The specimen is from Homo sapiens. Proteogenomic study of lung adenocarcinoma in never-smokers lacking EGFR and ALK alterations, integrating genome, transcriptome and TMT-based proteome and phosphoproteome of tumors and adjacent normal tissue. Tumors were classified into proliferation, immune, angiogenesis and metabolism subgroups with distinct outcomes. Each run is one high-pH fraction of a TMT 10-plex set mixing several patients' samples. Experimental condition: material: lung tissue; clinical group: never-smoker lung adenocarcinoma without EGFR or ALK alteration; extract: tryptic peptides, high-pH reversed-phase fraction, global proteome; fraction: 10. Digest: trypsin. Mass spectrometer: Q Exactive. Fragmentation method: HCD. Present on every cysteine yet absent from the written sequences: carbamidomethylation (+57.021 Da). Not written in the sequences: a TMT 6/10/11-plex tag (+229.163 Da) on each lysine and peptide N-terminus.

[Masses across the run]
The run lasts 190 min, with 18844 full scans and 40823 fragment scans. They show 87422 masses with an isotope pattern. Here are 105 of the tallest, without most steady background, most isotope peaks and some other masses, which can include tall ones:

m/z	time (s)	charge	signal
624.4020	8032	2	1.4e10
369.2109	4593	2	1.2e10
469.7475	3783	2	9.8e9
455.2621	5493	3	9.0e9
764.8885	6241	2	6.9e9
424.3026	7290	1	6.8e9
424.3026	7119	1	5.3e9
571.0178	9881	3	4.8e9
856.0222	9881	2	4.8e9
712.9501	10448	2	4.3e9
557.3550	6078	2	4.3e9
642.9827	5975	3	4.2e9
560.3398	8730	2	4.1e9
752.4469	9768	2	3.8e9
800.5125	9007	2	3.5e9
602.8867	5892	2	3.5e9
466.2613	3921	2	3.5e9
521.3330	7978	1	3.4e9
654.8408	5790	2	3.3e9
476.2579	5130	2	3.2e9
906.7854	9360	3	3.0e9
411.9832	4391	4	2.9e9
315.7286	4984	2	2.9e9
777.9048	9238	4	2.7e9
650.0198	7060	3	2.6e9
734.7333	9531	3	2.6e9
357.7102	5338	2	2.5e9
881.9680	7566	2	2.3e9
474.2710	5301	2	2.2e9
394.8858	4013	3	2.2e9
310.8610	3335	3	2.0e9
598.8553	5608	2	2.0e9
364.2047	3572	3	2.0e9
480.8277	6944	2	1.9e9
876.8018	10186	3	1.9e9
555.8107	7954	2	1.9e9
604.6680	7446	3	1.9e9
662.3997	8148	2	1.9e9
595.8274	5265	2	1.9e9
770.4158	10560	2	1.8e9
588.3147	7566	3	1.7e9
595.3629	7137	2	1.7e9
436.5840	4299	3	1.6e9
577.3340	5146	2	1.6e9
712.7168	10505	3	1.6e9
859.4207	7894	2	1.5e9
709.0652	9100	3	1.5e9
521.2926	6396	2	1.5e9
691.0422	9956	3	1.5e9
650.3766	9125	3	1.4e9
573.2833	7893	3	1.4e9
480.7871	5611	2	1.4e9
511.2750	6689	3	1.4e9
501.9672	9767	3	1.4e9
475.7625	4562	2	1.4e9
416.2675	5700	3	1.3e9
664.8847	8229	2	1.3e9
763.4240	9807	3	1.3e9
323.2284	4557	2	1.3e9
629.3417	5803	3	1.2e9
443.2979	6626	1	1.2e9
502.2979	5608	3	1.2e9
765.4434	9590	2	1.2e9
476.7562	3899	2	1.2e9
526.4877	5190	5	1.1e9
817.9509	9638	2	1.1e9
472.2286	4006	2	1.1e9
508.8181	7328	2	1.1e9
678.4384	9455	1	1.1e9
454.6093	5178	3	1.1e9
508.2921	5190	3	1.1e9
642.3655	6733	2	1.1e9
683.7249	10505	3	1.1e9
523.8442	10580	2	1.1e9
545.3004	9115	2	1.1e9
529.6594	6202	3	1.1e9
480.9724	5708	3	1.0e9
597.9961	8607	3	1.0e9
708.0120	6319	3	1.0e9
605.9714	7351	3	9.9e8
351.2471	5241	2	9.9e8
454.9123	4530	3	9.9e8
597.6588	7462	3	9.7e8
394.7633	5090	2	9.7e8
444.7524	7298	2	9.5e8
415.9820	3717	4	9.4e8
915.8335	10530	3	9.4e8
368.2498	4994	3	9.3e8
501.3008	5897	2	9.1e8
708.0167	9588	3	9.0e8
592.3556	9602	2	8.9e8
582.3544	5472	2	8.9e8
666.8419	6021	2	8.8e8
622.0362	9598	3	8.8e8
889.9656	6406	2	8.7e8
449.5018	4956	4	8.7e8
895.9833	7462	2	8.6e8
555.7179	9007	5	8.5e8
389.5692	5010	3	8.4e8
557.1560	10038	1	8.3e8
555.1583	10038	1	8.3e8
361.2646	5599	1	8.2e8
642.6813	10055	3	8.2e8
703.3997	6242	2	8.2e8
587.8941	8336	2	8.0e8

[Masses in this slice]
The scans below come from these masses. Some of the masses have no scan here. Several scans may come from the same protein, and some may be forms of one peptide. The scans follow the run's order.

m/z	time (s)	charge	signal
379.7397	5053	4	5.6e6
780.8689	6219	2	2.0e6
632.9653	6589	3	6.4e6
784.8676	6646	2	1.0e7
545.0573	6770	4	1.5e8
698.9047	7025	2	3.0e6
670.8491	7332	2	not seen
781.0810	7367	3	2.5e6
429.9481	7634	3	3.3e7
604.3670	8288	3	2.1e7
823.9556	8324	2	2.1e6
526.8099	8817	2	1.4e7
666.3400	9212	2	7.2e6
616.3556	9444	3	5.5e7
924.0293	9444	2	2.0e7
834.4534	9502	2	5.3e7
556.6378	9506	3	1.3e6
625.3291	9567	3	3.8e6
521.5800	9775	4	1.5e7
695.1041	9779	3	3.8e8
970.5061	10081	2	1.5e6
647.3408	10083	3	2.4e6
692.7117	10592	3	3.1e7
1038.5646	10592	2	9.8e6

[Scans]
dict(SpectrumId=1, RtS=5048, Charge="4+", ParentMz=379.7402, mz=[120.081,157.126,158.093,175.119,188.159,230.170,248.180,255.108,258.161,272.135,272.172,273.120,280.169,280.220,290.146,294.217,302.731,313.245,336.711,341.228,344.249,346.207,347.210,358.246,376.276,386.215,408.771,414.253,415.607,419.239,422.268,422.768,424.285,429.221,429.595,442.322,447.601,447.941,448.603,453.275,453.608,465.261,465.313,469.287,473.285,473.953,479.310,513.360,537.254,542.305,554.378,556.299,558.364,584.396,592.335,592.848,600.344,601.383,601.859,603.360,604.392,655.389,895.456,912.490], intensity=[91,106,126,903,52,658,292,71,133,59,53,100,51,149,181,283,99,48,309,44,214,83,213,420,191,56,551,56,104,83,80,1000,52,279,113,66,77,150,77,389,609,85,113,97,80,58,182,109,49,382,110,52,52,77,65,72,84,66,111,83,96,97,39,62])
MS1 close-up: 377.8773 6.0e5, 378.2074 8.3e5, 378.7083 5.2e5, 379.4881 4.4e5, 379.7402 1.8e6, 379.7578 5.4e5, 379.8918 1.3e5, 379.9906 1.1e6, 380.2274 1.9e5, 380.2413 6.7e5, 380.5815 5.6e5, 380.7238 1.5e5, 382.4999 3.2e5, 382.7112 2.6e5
Ions assigned:
mz,ion
175.119,y1
290.146,y2
280.169,y4^2
336.711,y5^2
465.261,y7^2
294.217,b1^2
358.246,b2^2
422.768,b3^2
479.310,b4^2
158.093,y1-NH3
272.135,y2-H2O
273.120,y2-NH3
429.221,y3-NH3
542.305,y4-NH3
655.389,y5-NH3
912.490,y7-NH3
414.253,b3-NH3^2
230.170,whole tag
Assignment: KQELLRDR [0.90]
Source protein: Serine/threonine-protein kinase 10 (STK10, O94804)

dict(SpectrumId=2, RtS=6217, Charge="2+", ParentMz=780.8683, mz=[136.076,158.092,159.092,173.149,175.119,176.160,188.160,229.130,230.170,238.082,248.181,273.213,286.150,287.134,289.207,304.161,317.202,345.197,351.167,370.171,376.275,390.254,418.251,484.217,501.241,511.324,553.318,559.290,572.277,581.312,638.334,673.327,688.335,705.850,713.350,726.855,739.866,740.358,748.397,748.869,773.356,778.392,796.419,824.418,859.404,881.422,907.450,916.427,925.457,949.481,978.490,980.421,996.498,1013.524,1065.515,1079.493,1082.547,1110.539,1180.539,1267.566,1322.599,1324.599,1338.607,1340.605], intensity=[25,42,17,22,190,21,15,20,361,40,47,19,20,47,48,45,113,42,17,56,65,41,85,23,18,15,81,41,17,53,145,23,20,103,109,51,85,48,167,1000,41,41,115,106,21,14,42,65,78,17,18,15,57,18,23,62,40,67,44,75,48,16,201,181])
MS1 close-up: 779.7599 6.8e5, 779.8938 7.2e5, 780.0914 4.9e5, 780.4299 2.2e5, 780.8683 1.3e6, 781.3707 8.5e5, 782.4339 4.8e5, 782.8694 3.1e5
Ions assigned:
mz,ion
175.119,y1
304.161,y2
980.421,y8
317.202,b1
418.251,b2
581.312,b3
638.334,b4
824.418,b5
925.457,b6
996.498,b7
1110.539,b8
158.092,y1-NH3
286.150,y2-H2O
287.134,y2-NH3
501.241,y4-CH4SO
572.277,y5-CH4SO
673.327,y6-CH4SO
859.404,y7-CH4SO
916.427,y8-CH4SO
1079.493,y9-CH4SO
1180.539,y10-CH4SO
907.450,b6-H2O
978.490,b7-H2O
289.207,a1
390.254,a2
553.318,a3
796.419,a5
1082.547,a8
748.869,precursor-CH4SO^2
136.076,imm Y
159.092,imm W
230.170,whole tag
Assignment: STYGWTANM(+15.99)ER [0.99]
Source protein: Heat shock protein HSP 90-beta (HSP90AB1, P08238) (or a close relative)

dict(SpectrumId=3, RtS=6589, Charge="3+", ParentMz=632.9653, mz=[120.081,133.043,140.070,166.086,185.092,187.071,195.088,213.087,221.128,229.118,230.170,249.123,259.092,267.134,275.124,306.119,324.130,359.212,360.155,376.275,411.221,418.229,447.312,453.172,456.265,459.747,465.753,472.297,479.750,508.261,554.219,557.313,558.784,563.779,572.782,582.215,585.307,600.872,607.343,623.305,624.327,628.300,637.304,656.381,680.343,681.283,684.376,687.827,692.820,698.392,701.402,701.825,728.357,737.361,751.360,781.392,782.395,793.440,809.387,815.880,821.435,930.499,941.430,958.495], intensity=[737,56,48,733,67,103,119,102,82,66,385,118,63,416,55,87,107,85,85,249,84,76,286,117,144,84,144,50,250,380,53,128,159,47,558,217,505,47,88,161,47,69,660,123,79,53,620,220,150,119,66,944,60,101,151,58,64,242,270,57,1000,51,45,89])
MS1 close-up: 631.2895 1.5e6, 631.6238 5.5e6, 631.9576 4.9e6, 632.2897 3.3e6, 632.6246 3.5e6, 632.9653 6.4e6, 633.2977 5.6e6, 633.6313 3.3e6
Ions assigned:
mz,ion
166.086,y1
267.134,y2
456.265,b2
585.307,b3
684.376,b4
821.435,b5
411.221,b5^2
958.495,b6
479.750,b6^2
508.261,b7^2
572.782,b8^2
637.304,b9^2
701.825,b10^2
751.360,b11^2
815.880,b12^2
249.123,y2-H2O
563.779,b8-H2O^2
628.300,b9-H2O^2
692.820,b10-H2O^2
557.313,a3
656.381,a4
793.440,a5
930.499,a6
187.071,GE internal
195.088,HG internal
229.118,EV internal
259.092,EE internal
275.124,HH internal
306.119,HGE-H2O internal
324.130,HGE internal
453.172,HGEE internal
120.081,imm F
230.170,whole tag
Assignment: PEEVHHGEEEVETF [0.99]
Source protein: Heat shock protein HSP 90-beta (HSP90AB1, P08238) (or a close relative)

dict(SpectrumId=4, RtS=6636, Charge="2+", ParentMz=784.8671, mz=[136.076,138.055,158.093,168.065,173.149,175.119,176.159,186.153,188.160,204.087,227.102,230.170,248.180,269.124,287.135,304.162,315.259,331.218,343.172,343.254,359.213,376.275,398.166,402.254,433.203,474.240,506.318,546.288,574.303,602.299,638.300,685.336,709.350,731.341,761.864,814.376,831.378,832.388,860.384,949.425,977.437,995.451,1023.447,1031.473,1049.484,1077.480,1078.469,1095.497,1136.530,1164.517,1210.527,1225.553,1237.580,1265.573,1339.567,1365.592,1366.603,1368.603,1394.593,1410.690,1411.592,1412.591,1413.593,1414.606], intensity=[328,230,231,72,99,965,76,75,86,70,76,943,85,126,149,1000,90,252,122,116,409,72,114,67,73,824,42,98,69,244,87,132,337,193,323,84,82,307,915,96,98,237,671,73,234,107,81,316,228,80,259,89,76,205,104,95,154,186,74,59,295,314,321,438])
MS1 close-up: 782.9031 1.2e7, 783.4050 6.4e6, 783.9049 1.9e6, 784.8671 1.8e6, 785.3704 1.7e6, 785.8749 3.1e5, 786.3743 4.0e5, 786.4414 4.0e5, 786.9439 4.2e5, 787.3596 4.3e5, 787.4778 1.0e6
Ions assigned:
mz,ion
175.119,y1
304.162,y2
433.203,y3
546.288,y4
709.350,y5
1095.497,y8
1210.527,y9
359.213,b1
474.240,b2
602.299,b3
731.341,b4
860.384,b5
1023.447,b6
1136.530,b7
1265.573,b8
158.093,y1-NH3
287.135,y2-NH3
949.425,y7-H2O
1077.480,y8-H2O
1078.469,y8-NH3
331.218,a1
574.303,a3
832.388,a5
995.451,a6
1237.580,a8
136.076,imm Y
230.170,whole tag
Assignment: EDQT(+27.99)EYLEER [0.85]
Source protein: Heat shock protein HSP 90-beta (HSP90AB1, P08238) (or a close relative)

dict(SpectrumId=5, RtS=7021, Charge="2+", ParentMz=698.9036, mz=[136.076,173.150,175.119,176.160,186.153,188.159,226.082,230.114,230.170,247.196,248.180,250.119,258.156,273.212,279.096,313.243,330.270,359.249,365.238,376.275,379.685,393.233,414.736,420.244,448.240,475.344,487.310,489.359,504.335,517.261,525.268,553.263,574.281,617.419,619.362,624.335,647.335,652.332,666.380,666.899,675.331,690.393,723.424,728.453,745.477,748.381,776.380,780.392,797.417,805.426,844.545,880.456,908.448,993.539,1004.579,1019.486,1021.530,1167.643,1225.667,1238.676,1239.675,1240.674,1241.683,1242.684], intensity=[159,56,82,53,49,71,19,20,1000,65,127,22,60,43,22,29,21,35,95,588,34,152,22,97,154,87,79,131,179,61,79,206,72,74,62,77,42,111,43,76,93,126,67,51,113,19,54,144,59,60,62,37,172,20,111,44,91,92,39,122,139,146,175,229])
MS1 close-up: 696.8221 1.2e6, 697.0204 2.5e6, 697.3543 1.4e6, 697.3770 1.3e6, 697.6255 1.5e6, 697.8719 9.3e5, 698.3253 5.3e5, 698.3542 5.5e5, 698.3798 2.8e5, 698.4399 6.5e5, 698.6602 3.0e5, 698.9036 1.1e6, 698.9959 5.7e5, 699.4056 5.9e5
Ions assigned:
mz,ion
376.275,y1
489.359,y2
617.419,y3
745.477,y4
844.545,y5
1004.579,y6
393.233,b1
553.263,b2
652.332,b3
780.392,b4
908.448,b5
1021.530,b6
359.249,y1-NH3
728.453,y4-NH3
365.238,a1
525.268,a2
624.335,a3
880.456,a5
993.539,a6
690.393,precursor-NH3^2
136.076,imm Y
230.170,whole tag
Assignment: YCVQQLK [0.99]
Source protein: Heat shock protein HSP 90-beta (HSP90AB1, P08238) (or a close relative)

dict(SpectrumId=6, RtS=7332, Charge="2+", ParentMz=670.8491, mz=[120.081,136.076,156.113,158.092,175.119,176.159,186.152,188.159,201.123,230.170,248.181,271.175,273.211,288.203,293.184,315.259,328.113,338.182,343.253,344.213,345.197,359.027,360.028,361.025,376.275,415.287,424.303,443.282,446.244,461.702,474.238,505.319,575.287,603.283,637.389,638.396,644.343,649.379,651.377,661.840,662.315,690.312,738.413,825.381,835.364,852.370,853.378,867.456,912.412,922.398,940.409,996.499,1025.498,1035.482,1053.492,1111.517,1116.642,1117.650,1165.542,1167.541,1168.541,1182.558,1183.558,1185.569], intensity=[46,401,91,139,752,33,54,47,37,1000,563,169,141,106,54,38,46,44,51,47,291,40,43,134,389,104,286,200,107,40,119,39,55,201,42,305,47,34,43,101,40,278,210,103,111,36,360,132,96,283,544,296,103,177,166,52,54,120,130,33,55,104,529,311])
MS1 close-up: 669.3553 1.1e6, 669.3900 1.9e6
Ions assigned: no assignments
Assignment: no reliable match

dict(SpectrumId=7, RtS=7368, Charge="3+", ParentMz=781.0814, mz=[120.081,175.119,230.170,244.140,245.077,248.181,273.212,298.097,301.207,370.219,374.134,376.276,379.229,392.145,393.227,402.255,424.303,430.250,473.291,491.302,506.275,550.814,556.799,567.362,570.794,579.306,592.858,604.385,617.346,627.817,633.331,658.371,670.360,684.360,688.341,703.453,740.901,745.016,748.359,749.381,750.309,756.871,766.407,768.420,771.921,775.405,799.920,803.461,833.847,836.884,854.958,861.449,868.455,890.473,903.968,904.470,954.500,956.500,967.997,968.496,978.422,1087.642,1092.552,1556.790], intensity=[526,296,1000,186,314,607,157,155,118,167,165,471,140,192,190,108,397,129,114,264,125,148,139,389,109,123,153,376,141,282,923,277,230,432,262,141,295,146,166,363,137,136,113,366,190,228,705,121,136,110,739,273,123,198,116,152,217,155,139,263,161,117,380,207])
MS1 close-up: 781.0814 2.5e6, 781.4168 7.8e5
Ions assigned:
mz,ion
175.119,y1
633.331,y6
748.359,y7
861.449,y8
1556.790,y14
956.500,y18^2
301.207,b1
430.250,b2
393.227,b6^2
506.275,b8^2
570.794,b9^2
627.817,b10^2
684.360,b11^2
740.901,b12^2
854.958,b14^2
890.473,b15^2
954.500,b16^2
244.140,y2-H2O
768.420,b6-NH3
273.212,a1
402.255,a2
473.291,a3
775.405,precursor-NH3^3
230.170,whole tag
Assignment: AEAGARPEENLILDAQATSR [0.99]
Source protein: Fibulin-2 (FBLN2, P98095)

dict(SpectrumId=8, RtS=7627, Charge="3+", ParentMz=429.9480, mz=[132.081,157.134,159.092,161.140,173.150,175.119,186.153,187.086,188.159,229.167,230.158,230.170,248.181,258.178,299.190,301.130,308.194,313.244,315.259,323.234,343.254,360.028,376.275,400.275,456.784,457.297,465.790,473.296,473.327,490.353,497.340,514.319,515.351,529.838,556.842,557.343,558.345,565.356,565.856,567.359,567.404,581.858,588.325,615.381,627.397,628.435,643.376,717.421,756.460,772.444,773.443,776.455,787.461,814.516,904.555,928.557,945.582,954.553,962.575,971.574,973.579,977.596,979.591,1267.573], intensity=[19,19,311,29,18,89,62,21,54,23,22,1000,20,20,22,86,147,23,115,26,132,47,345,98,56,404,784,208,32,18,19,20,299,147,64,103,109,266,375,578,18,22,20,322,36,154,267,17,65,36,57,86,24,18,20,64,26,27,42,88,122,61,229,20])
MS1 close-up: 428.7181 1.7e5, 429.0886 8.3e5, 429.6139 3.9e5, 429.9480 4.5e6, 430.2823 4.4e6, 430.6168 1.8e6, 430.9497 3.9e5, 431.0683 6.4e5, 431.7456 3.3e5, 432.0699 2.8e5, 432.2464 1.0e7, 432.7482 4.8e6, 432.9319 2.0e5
Ions assigned:
mz,ion
376.275,y1
323.234,y3^2
945.582,y6
473.296,y6^2
343.254,b1
400.275,b2
457.297,b3
643.376,b4
756.460,b5
456.784,b6^2
515.351,y2-NH3
258.178,y2-NH3^2
628.435,y3-NH3
814.516,y4-NH3
928.557,y6-NH3
315.259,a1
615.381,a4
301.130,GGW internal
159.092,imm W
230.170,whole tag
Assignment: IGGWLRK [0.80]; alternatively LGGWLRK [0.20]
Mass alone cannot separate the I and L versions.
Source protein: CD63 antigen (CD63, P08962) (or a close relative)

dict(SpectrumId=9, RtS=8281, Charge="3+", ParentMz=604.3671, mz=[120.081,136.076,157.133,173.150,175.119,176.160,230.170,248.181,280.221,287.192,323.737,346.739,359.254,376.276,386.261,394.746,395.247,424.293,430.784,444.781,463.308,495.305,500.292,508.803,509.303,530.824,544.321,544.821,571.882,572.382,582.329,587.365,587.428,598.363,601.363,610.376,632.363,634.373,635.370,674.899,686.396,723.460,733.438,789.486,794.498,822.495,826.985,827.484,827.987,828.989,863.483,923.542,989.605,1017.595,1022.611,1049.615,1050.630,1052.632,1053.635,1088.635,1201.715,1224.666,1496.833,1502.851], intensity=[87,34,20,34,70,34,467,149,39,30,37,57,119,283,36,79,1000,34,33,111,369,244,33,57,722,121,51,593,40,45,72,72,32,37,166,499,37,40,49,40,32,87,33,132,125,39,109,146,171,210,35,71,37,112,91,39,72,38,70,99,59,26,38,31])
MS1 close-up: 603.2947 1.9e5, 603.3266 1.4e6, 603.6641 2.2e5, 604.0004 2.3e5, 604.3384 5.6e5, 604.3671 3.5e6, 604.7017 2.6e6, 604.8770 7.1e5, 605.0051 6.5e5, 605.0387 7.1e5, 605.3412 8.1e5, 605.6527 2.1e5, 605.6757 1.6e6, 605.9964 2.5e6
Ions assigned:
mz,ion
376.276,y1
463.308,y2
610.376,y3
723.460,y4
794.498,y5
923.542,y6
1022.611,y7
1224.666,y9
587.428,b1
789.486,b3
395.247,b3^2
444.781,b4^2
1017.595,b5
509.303,b5^2
1088.635,b6
544.821,b6^2
1201.715,b7
601.363,b7^2
674.899,b8^2
989.605,a5
598.363,precursor-H2O^3
120.081,imm F
230.170,whole tag
Assignment: KSDVEAIFSK [0.99]
Source protein: Heterogeneous nuclear ribonucleoproteins C1/C2 (HNRNPC, P07910) (or a close relative)

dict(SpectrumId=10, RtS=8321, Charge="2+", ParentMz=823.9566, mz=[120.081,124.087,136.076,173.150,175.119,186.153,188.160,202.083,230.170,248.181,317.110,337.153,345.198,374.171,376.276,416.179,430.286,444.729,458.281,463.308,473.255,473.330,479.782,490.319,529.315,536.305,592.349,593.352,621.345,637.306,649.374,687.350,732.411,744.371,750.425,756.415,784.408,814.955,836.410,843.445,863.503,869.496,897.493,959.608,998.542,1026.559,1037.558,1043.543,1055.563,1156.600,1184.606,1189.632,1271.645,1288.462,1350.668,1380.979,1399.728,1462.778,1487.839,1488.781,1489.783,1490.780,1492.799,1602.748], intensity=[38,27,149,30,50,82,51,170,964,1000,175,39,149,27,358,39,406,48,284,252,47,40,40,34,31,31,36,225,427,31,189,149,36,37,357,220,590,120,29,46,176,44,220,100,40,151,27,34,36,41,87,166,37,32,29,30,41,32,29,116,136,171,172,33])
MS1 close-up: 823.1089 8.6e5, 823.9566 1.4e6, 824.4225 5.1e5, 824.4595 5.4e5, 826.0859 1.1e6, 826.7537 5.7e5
Ions assigned:
mz,ion
376.276,y1
463.308,y2
592.349,y3
649.374,y4
750.425,y5
863.503,y6
1026.559,y7
1189.632,y8
345.198,b1
458.281,b2
621.345,b3
784.408,b4
897.493,b5
998.542,b6
1055.563,b7
1184.606,b8
1271.645,b9
732.411,y5-H2O
1037.558,b7-H2O
430.286,a2
593.352,a3
756.415,a4
869.496,a5
814.955,precursor-H2O^2
136.076,imm Y
230.170,whole tag
Assignment: S(+27.99)IYYITGESK [0.90]
Source protein: Heat shock protein HSP 90-beta (HSP90AB1, P08238) (or a close relative)

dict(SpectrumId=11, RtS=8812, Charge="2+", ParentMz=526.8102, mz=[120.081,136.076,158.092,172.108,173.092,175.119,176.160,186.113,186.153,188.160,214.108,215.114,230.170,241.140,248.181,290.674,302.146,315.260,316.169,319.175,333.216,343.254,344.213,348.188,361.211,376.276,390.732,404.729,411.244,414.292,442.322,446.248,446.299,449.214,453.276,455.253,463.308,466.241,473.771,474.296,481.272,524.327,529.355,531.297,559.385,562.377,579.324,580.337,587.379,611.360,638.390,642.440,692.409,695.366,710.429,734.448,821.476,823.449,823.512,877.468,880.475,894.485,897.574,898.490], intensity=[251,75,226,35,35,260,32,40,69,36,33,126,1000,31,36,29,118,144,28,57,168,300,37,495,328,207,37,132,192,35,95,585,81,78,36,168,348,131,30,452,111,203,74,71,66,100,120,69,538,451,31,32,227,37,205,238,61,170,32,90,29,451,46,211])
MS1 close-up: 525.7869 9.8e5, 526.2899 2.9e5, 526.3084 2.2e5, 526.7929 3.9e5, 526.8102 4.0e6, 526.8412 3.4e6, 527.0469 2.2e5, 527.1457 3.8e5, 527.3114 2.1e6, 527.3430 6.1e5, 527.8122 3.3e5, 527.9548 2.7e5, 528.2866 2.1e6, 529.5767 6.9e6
Ions assigned:
mz,ion
175.119,y1
319.175,y3
466.241,y4
579.324,y5
692.409,y6
361.211,b1
474.296,b2
587.379,b3
734.448,b4
821.476,b5
158.092,y1-NH3
215.114,y2-NH3
302.146,y3-NH3
449.214,y4-NH3
333.216,a1
446.299,a2
559.385,a3
120.081,imm F
230.170,whole tag
Assignment: MLLFSGR [0.99]
Source protein: Matrix metalloproteinase-9 (MMP9, P14780)

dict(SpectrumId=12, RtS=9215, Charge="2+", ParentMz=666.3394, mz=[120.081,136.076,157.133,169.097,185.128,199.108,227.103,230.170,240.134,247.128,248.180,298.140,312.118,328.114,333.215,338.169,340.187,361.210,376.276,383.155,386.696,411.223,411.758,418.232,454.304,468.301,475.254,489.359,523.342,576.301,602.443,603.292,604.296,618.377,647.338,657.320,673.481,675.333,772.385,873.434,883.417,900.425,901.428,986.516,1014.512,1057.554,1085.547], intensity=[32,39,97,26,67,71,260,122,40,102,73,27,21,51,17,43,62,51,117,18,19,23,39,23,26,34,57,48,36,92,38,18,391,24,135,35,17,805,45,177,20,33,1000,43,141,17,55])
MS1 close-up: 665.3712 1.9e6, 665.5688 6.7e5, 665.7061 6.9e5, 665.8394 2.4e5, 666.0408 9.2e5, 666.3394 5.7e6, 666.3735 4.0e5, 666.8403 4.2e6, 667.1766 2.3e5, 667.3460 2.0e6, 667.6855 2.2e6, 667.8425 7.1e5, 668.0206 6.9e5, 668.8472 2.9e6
Ions assigned:
mz,ion
247.128,y2
361.210,b1
418.232,b2
475.254,b3
604.296,b4
675.333,b5
772.385,b6
901.428,b7
1014.512,b8
1085.547,b9
657.320,b5-H2O
883.417,b7-H2O
333.215,a1
576.301,a4
647.338,a5
873.434,a7
986.516,a8
1057.554,a9
157.133,LA-CO internal
169.097,AP internal
185.128,LA internal
199.108,PE-CO internal
227.103,PE internal
298.140,EAP internal
340.187,PEL internal
411.223,APEL internal
230.170,whole tag
Assignment: MGGEAPELALD [0.99]
Source protein: Apoptosis regulator BAX (BAX, Q07812)

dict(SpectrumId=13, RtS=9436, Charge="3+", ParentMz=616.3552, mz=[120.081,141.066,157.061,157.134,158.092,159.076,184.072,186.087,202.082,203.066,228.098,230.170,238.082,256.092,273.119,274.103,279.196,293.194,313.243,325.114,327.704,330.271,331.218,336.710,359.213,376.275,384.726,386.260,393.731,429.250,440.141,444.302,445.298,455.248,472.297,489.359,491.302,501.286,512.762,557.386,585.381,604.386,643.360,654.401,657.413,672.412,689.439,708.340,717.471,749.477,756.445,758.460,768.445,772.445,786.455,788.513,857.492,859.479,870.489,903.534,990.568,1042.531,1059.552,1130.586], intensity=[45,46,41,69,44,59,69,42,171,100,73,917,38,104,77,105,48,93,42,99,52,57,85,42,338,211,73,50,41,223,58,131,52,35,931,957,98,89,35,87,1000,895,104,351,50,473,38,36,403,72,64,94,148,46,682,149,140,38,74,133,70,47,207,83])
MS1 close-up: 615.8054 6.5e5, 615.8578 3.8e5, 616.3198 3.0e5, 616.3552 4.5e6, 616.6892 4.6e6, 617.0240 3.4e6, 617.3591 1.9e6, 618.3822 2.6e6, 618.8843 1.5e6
Ions assigned:
mz,ion
489.359,y2
604.386,y3
717.471,y4
788.513,y5
903.534,y6
990.568,y7
359.213,b1
472.297,b2
585.381,b3
672.412,b4
786.455,b5
857.492,b6
1059.552,b8
1130.586,b9
654.401,b4-H2O
768.445,b5-H2O
1042.531,b8-NH3
331.218,a1
444.302,a2
557.386,a3
758.460,a5
141.066,AS-H2O internal
158.092,NA-CO internal
159.076,AS internal
184.072,SN-H2O internal
186.087,NA internal
202.082,SN internal
203.066,SD internal
256.092,ASD-H2O internal
273.119,SNA internal
274.103,ASD internal
657.413,ALDK internal
230.170,whole tag
Assignment: ELISNASDALDKI [0.99]
Source protein: Heat shock protein HSP 90-beta (HSP90AB1, P08238) (or a close relative)

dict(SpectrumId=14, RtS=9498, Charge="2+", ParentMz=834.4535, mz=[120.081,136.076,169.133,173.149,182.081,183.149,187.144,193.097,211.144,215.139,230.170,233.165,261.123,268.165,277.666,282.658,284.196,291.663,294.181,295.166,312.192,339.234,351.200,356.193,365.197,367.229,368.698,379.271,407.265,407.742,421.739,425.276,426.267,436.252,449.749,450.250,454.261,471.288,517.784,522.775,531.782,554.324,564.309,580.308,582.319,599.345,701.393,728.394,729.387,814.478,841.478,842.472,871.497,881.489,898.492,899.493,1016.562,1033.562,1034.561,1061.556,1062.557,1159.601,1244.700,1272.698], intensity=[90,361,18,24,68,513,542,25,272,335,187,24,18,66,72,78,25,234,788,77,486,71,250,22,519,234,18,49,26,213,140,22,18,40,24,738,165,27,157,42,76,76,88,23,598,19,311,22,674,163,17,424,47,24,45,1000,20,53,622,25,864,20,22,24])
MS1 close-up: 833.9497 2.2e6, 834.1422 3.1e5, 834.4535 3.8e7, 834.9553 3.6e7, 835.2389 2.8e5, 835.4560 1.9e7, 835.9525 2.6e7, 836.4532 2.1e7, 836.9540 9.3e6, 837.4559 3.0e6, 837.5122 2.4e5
Ions assigned:
mz,ion
182.081,y1
295.166,y2
367.229,b1
454.261,b2
582.319,b3
729.387,b4
842.472,b5
899.493,b6
450.250,b6^2
1062.557,b7
531.782,b7^2
1159.601,b8
580.308,b8^2
1272.698,b9
436.252,b2-H2O
564.309,b3-H2O
881.489,b6-H2O
522.775,b7-H2O^2
339.234,a1
426.267,a2
554.324,a3
701.393,a4
814.478,a5
871.497,a6
1034.561,a7
1244.700,a9
183.149,PI-CO internal
187.144,IT-CO internal
211.144,PI internal
215.139,IT internal
261.123,YP internal
294.181,PIT-H2O internal
312.192,PIT internal
425.276,PITL internal
120.081,imm F
136.076,imm Y
230.170,whole tag
Assignment: HSQFIGYPITLY [0.50]; alternatively HSQFLGYPITLY [0.50]
Mass alone cannot separate the I and L versions.
Source protein: Heat shock protein HSP 90-beta (HSP90AB1, P08238) (or a close relative)

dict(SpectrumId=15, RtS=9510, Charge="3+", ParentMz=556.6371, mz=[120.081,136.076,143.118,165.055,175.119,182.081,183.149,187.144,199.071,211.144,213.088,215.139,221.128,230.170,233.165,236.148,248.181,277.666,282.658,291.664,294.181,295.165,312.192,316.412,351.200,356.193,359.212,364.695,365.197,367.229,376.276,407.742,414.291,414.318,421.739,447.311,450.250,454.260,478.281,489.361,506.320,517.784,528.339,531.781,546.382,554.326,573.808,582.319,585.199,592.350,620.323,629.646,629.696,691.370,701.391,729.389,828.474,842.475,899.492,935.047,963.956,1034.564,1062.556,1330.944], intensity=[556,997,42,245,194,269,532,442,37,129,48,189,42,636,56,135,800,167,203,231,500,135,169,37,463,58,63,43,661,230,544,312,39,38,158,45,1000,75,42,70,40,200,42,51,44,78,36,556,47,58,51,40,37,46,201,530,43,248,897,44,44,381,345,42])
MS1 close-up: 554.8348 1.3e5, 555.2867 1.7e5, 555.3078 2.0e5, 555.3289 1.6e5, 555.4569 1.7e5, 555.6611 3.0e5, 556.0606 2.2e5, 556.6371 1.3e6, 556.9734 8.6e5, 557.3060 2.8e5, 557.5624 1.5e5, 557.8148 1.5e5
Ions assigned:
mz,ion
182.081,y1
295.165,y2
367.229,b1
454.260,b2
582.319,b3
291.664,b3^2
729.389,b4
365.197,b4^2
842.475,b5
421.739,b5^2
899.492,b6
450.250,b6^2
1062.556,b7
531.781,b7^2
282.658,b3-H2O^2
356.193,b4-H2O^2
554.326,a3
701.391,a4
1034.564,a7
183.149,PI-CO internal
187.144,IT-CO internal
211.144,PI internal
215.139,IT internal
294.181,PIT-H2O internal
312.192,PIT internal
120.081,imm F
136.076,imm Y
230.170,whole tag
Assignment: HSQFIGYPITLY [0.50]; alternatively HSQFLGYPITLY [0.50]
Mass alone cannot separate the I and L versions.
Source protein: Heat shock protein HSP 90-beta (HSP90AB1, P08238) (or a close relative)

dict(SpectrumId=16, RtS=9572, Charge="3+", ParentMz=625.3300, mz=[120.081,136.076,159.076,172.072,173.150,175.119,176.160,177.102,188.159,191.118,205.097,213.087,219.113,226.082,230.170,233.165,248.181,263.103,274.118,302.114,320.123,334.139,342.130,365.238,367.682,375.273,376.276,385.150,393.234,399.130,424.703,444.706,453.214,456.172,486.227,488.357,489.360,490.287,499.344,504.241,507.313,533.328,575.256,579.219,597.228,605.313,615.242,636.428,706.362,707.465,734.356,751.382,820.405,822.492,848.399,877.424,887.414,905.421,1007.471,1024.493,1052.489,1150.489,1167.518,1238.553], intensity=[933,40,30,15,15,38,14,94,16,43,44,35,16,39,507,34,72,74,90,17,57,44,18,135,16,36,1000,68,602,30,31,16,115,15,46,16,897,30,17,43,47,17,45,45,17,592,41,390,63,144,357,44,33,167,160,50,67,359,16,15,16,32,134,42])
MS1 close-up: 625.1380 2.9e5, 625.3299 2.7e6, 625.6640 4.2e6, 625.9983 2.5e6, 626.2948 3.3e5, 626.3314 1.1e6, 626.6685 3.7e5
Ions assigned:
mz,ion
376.276,y1
489.360,y2
636.428,y3
707.465,y4
822.492,y5
393.234,b1
490.287,b2
605.313,b3
734.356,b4
848.399,b5
905.421,b6
1052.489,b7
1167.518,b8
1238.553,b9
887.414,b6-H2O
1150.489,b8-NH3
365.238,a1
706.362,a4
820.405,a5
877.424,a6
1024.493,a7
172.072,NG internal
177.102,GF-CO internal
191.118,AF-CO internal
205.097,GF internal
213.087,PD internal
219.113,AF internal
263.103,FD internal
320.123,GFD internal
334.139,FDA internal
342.130,PDE internal
456.172,PDEN internal
120.081,imm F
136.076,imm Y
230.170,whole tag
Assignment: YPDENGFDAFLK [0.99]
Source protein: Nardilysin (NRDC, O43847)

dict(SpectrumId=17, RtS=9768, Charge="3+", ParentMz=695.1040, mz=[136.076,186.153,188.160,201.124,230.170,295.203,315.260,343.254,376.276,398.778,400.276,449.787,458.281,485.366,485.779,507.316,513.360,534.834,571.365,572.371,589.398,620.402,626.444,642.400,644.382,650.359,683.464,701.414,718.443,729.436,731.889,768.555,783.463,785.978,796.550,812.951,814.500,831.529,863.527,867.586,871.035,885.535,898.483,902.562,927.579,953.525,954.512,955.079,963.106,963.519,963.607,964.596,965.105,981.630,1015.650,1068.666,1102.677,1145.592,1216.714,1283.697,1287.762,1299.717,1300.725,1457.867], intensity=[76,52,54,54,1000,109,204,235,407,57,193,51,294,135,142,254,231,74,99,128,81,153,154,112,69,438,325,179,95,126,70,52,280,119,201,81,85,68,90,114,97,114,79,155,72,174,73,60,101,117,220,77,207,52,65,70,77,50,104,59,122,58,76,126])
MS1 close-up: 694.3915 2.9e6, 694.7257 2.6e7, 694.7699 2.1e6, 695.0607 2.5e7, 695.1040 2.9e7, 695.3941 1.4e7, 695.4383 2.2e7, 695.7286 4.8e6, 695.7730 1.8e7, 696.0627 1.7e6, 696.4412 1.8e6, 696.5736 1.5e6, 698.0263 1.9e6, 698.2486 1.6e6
Ions assigned:
mz,ion
376.276,y1
589.398,y3
295.203,y3^2
718.443,y4
831.529,y5
902.562,y6
1015.650,y7
1102.677,y8
1216.714,y9
1287.762,y10
644.382,y10^2
1457.867,y12
729.436,y12^2
785.978,y13^2
871.035,y15^2
343.254,b1
400.276,b2
513.360,b3
626.444,b4
683.464,b5
796.550,b6
867.586,b7
981.630,b8
1068.666,b9
572.371,y3-NH3
701.414,y4-NH3
814.500,y5-NH3
885.535,y6-NH3
964.596,b8-NH3
315.260,a1
485.366,a3
768.555,a6
201.124,SL internal
230.170,whole tag
Assignment: LGLLGLANSLAIEGRK [0.99]
Source protein: Peroxisomal multifunctional enzyme type 2 (HSD17B4, P51659)

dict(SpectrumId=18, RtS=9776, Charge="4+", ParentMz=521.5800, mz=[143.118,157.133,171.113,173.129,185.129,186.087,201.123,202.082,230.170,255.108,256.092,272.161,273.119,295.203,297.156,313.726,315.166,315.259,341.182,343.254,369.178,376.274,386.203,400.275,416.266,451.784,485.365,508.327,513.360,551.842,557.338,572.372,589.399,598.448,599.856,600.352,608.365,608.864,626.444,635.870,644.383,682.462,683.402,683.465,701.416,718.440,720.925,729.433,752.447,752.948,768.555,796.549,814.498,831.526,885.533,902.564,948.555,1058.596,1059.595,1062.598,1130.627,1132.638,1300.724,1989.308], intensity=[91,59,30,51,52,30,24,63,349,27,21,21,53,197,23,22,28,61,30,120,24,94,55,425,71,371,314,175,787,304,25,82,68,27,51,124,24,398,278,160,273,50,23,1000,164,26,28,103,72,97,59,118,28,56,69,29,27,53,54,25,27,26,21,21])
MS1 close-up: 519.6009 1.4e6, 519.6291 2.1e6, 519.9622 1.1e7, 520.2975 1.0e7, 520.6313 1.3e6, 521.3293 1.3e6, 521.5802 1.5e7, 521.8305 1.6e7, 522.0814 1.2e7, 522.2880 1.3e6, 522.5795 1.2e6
Same neutral mass as scan 17, at another charge and at about the same time. Shared peaks include scan 17's y1, y3, y3^2, y4, y5, y6, y10^2 and y12^2.
Ions assigned:
mz,ion
376.274,y1
589.399,y3
295.203,y3^2
718.440,y4
831.526,y5
416.266,y5^2
902.564,y6
451.784,y6^2
508.327,y7^2
551.842,y8^2
608.864,y9^2
644.383,y10^2
729.433,y12^2
343.254,b1
400.275,b2
513.360,b3
626.444,b4
683.465,b5
796.549,b6
572.372,y3-NH3
701.416,y4-NH3
814.498,y5-NH3
885.533,y6-NH3
599.856,y9-H2O^2
600.352,y9-NH3^2
635.870,y10-NH3^2
720.925,y12-NH3^2
315.259,a1
485.365,a3
598.448,a4
768.555,a6
143.118,GL-CO internal
157.133,LA-CO internal
171.113,GL internal
173.129,SL-CO internal
185.129,LA internal
186.087,AN internal
201.123,SL internal
202.082,NS internal
255.108,ANS-H2O internal
272.161,SLA internal
273.119,ANS internal
297.156,NSL-H2O internal
315.166,NSL internal
386.203,LANS internal
230.170,whole tag
Assignment: LGLLGLANSLAIEGRK [0.99]
Source protein: Peroxisomal multifunctional enzyme type 2 (HSD17B4, P51659)

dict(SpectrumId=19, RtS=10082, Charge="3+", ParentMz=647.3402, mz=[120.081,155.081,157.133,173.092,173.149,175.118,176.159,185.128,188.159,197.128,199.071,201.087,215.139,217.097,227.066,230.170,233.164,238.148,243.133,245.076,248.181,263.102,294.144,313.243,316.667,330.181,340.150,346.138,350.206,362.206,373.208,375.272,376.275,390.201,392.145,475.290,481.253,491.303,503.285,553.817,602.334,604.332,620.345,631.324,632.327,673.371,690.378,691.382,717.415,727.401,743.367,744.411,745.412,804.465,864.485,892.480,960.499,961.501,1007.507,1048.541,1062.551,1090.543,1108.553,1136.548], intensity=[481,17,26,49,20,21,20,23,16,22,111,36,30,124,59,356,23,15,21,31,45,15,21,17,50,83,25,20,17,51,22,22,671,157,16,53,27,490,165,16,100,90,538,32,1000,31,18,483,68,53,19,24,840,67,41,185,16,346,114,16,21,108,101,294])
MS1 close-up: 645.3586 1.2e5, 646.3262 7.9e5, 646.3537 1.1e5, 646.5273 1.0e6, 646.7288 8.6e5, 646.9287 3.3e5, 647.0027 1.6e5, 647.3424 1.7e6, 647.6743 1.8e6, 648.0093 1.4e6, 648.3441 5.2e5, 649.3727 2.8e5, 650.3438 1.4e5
Ions assigned:
mz,ion
376.275,y1
491.303,y2
620.345,y3
691.382,y4
804.465,y5
1048.541,y7
390.201,b1
503.285,b2
632.327,b3
745.412,b4
892.480,b5
1007.507,b6
1136.548,b7
602.334,y3-H2O
673.371,y4-H2O
727.401,b4-H2O
362.206,a1
475.290,a2
604.332,a3
717.415,a4
864.485,a5
1108.553,a7
157.133,LA-CO internal
173.092,AE-CO internal
185.128,LA internal
201.087,AE internal
215.139,LE-CO internal
227.066,S(+27.99)E-H2O internal
243.133,LE internal
245.076,S(+27.99)E internal
263.102,FS(+27.99) internal
392.145,FS(+27.99)E internal
120.081,imm F
230.170,whole tag
Assignment: CLELFS(+27.99)ELAEDK [0.90]
Source protein: Heat shock protein HSP 90-beta (HSP90AB1, P08238)

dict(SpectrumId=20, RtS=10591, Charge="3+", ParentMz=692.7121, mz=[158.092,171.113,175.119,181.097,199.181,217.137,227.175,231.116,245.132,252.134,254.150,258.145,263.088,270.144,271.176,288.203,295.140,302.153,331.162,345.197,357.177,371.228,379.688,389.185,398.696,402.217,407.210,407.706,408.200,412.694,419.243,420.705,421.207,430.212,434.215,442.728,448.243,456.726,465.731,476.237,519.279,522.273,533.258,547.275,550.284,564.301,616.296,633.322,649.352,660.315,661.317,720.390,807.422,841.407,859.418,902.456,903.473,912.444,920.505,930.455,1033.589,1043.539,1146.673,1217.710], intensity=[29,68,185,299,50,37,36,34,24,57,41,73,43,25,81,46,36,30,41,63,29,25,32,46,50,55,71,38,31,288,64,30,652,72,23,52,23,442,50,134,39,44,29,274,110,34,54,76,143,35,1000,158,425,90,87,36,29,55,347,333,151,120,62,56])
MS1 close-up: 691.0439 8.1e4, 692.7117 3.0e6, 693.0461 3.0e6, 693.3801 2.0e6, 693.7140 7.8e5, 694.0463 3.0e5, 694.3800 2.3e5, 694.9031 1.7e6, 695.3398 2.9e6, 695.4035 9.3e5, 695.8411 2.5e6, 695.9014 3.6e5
Ions assigned:
mz,ion
175.119,y1
288.203,y2
419.243,y3
550.284,y4
649.352,y5
720.390,y6
807.422,y7
920.505,y8
1033.589,y9
1146.673,y10
1217.710,y11
345.197,b1
476.237,b2
547.275,b3
661.317,b4
859.418,b6
930.455,b7
1043.539,b8
158.092,y1-NH3
271.176,y2-NH3
402.217,y3-NH3
533.258,y4-NH3
903.473,y8-NH3
841.407,b6-H2O
912.444,b7-H2O
448.243,a2
519.279,a3
633.322,a4
902.456,a7
171.113,AV internal
199.181,LL-CO internal
217.137,ML-CO internal
227.175,LL internal
231.116,VM internal
245.132,ML internal
252.134,PTA-H2O internal
258.145,SAV internal
263.088,MM internal
270.144,PTA internal
302.153,AVM internal
371.228,LSAV internal
389.185,SAVM internal
Assignment: DMANPTALLLSAVMMLR [0.99]
Source protein: Isocitrate dehydrogenase [NAD] subunit alpha, mitochondrial (IDH3A, P50213)

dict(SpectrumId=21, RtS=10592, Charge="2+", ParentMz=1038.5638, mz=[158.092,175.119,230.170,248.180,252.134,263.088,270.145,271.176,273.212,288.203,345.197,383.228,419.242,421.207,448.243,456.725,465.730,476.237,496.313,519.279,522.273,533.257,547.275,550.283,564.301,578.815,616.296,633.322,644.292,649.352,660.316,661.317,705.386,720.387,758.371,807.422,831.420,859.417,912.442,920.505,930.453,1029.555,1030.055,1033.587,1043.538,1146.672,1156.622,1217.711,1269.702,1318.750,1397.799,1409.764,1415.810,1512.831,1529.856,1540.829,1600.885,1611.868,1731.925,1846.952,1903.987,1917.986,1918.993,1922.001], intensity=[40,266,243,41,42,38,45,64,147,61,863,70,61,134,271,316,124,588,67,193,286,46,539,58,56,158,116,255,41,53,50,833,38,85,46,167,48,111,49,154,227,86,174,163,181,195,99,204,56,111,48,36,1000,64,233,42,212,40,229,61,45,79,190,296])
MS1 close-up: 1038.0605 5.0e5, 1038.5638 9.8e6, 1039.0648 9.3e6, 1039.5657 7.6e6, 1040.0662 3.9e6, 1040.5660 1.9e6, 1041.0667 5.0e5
Same neutral mass as scan 20, at another charge and at about the same time. Recurring here: scan 20's y4, y5, y6, y7, y8, y9, y10 and y11.
Ions assigned:
mz,ion
175.119,y1
288.203,y2
419.242,y3
550.283,y4
649.352,y5
720.387,y6
807.422,y7
920.505,y8
1033.587,y9
1146.672,y10
1217.711,y11
1318.750,y12
1415.810,y13
1529.856,y14
1600.885,y15
1731.925,y16
345.197,b1
476.237,b2
547.275,b3
661.317,b4
758.371,b5
859.417,b6
930.453,b7
1043.538,b8
1156.622,b9
1269.702,b10
158.092,y1-NH3
271.176,y2-NH3
533.257,y4-NH3
1397.799,y13-H2O
1512.831,y14-NH3
644.292,b4-NH3
912.442,b7-H2O
1409.764,b12-H2O
448.243,a2
519.279,a3
633.322,a4
831.420,a6
1029.555,precursor-H2O^2
1030.055,precursor-NH3^2
252.134,PTA-H2O internal
263.088,MM internal
270.145,PTA internal
383.228,PTAL internal
496.313,PTALL internal
230.170,whole tag
Assignment: DMANPTALLLSAVMMLR [0.99]
Source protein: Isocitrate dehydrogenase [NAD] subunit alpha, mitochondrial (IDH3A, P50213)

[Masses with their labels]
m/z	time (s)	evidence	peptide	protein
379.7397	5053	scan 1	KQELLRDR	STK10
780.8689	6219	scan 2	STYGWTANM(+15.99)ER	HSP90AB1 (or a close relative)
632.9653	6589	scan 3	PEEVHHGEEEVETF	HSP90AB1 (or a close relative)
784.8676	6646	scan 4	EDQT(+27.99)EYLEER	HSP90AB1 (or a close relative)
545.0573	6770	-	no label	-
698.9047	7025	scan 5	YCVQQLK	HSP90AB1 (or a close relative)
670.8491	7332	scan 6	no label	-
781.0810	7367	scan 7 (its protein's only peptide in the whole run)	AEAGARPEENLILDAQATSR	FBLN2 (rests on one peptide)
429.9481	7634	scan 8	IGGWLRK (I or L uncertain)	CD63 (or a close relative)
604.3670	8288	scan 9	KSDVEAIFSK	HNRNPC (or a close relative)
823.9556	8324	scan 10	S(+27.99)IYYITGESK	HSP90AB1 (or a close relative)
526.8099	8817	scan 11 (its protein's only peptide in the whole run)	MLLFSGR	MMP9 (rests on one peptide)
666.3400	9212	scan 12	MGGEAPELALD	BAX
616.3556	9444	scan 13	ELISNASDALDKI	HSP90AB1 (or a close relative)
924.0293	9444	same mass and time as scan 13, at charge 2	ELISNASDALDKI	HSP90AB1 (or a close relative)
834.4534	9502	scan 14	HSQFIGYPITLY (I or L uncertain)	HSP90AB1 (or a close relative)
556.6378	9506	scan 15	HSQFIGYPITLY (I or L uncertain)	HSP90AB1 (or a close relative)
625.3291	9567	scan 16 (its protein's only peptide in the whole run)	YPDENGFDAFLK	NRDC (rests on one peptide)
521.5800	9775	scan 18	LGLLGLANSLAIEGRK	HSD17B4
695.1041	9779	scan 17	LGLLGLANSLAIEGRK	HSD17B4
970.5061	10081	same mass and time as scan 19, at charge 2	CLELFS(+27.99)ELAEDK	HSP90AB1
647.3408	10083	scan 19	CLELFS(+27.99)ELAEDK	HSP90AB1
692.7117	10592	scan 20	DMANPTALLLSAVMMLR	IDH3A
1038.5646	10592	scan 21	DMANPTALLLSAVMMLR	IDH3A

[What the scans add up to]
- Scans 2, 3, 4, 5, 10, 13, 14, 15 and 19: 8 peptides of Heat shock protein HSP 90-beta (HSP90AB1, P08238). These scans cover residues 2-15, 42-54, 187-196, 205-216, 412-423, 482-491, 520-526 and 594-604 of its 724 residues. 7 of the peptides could also come from a close relative.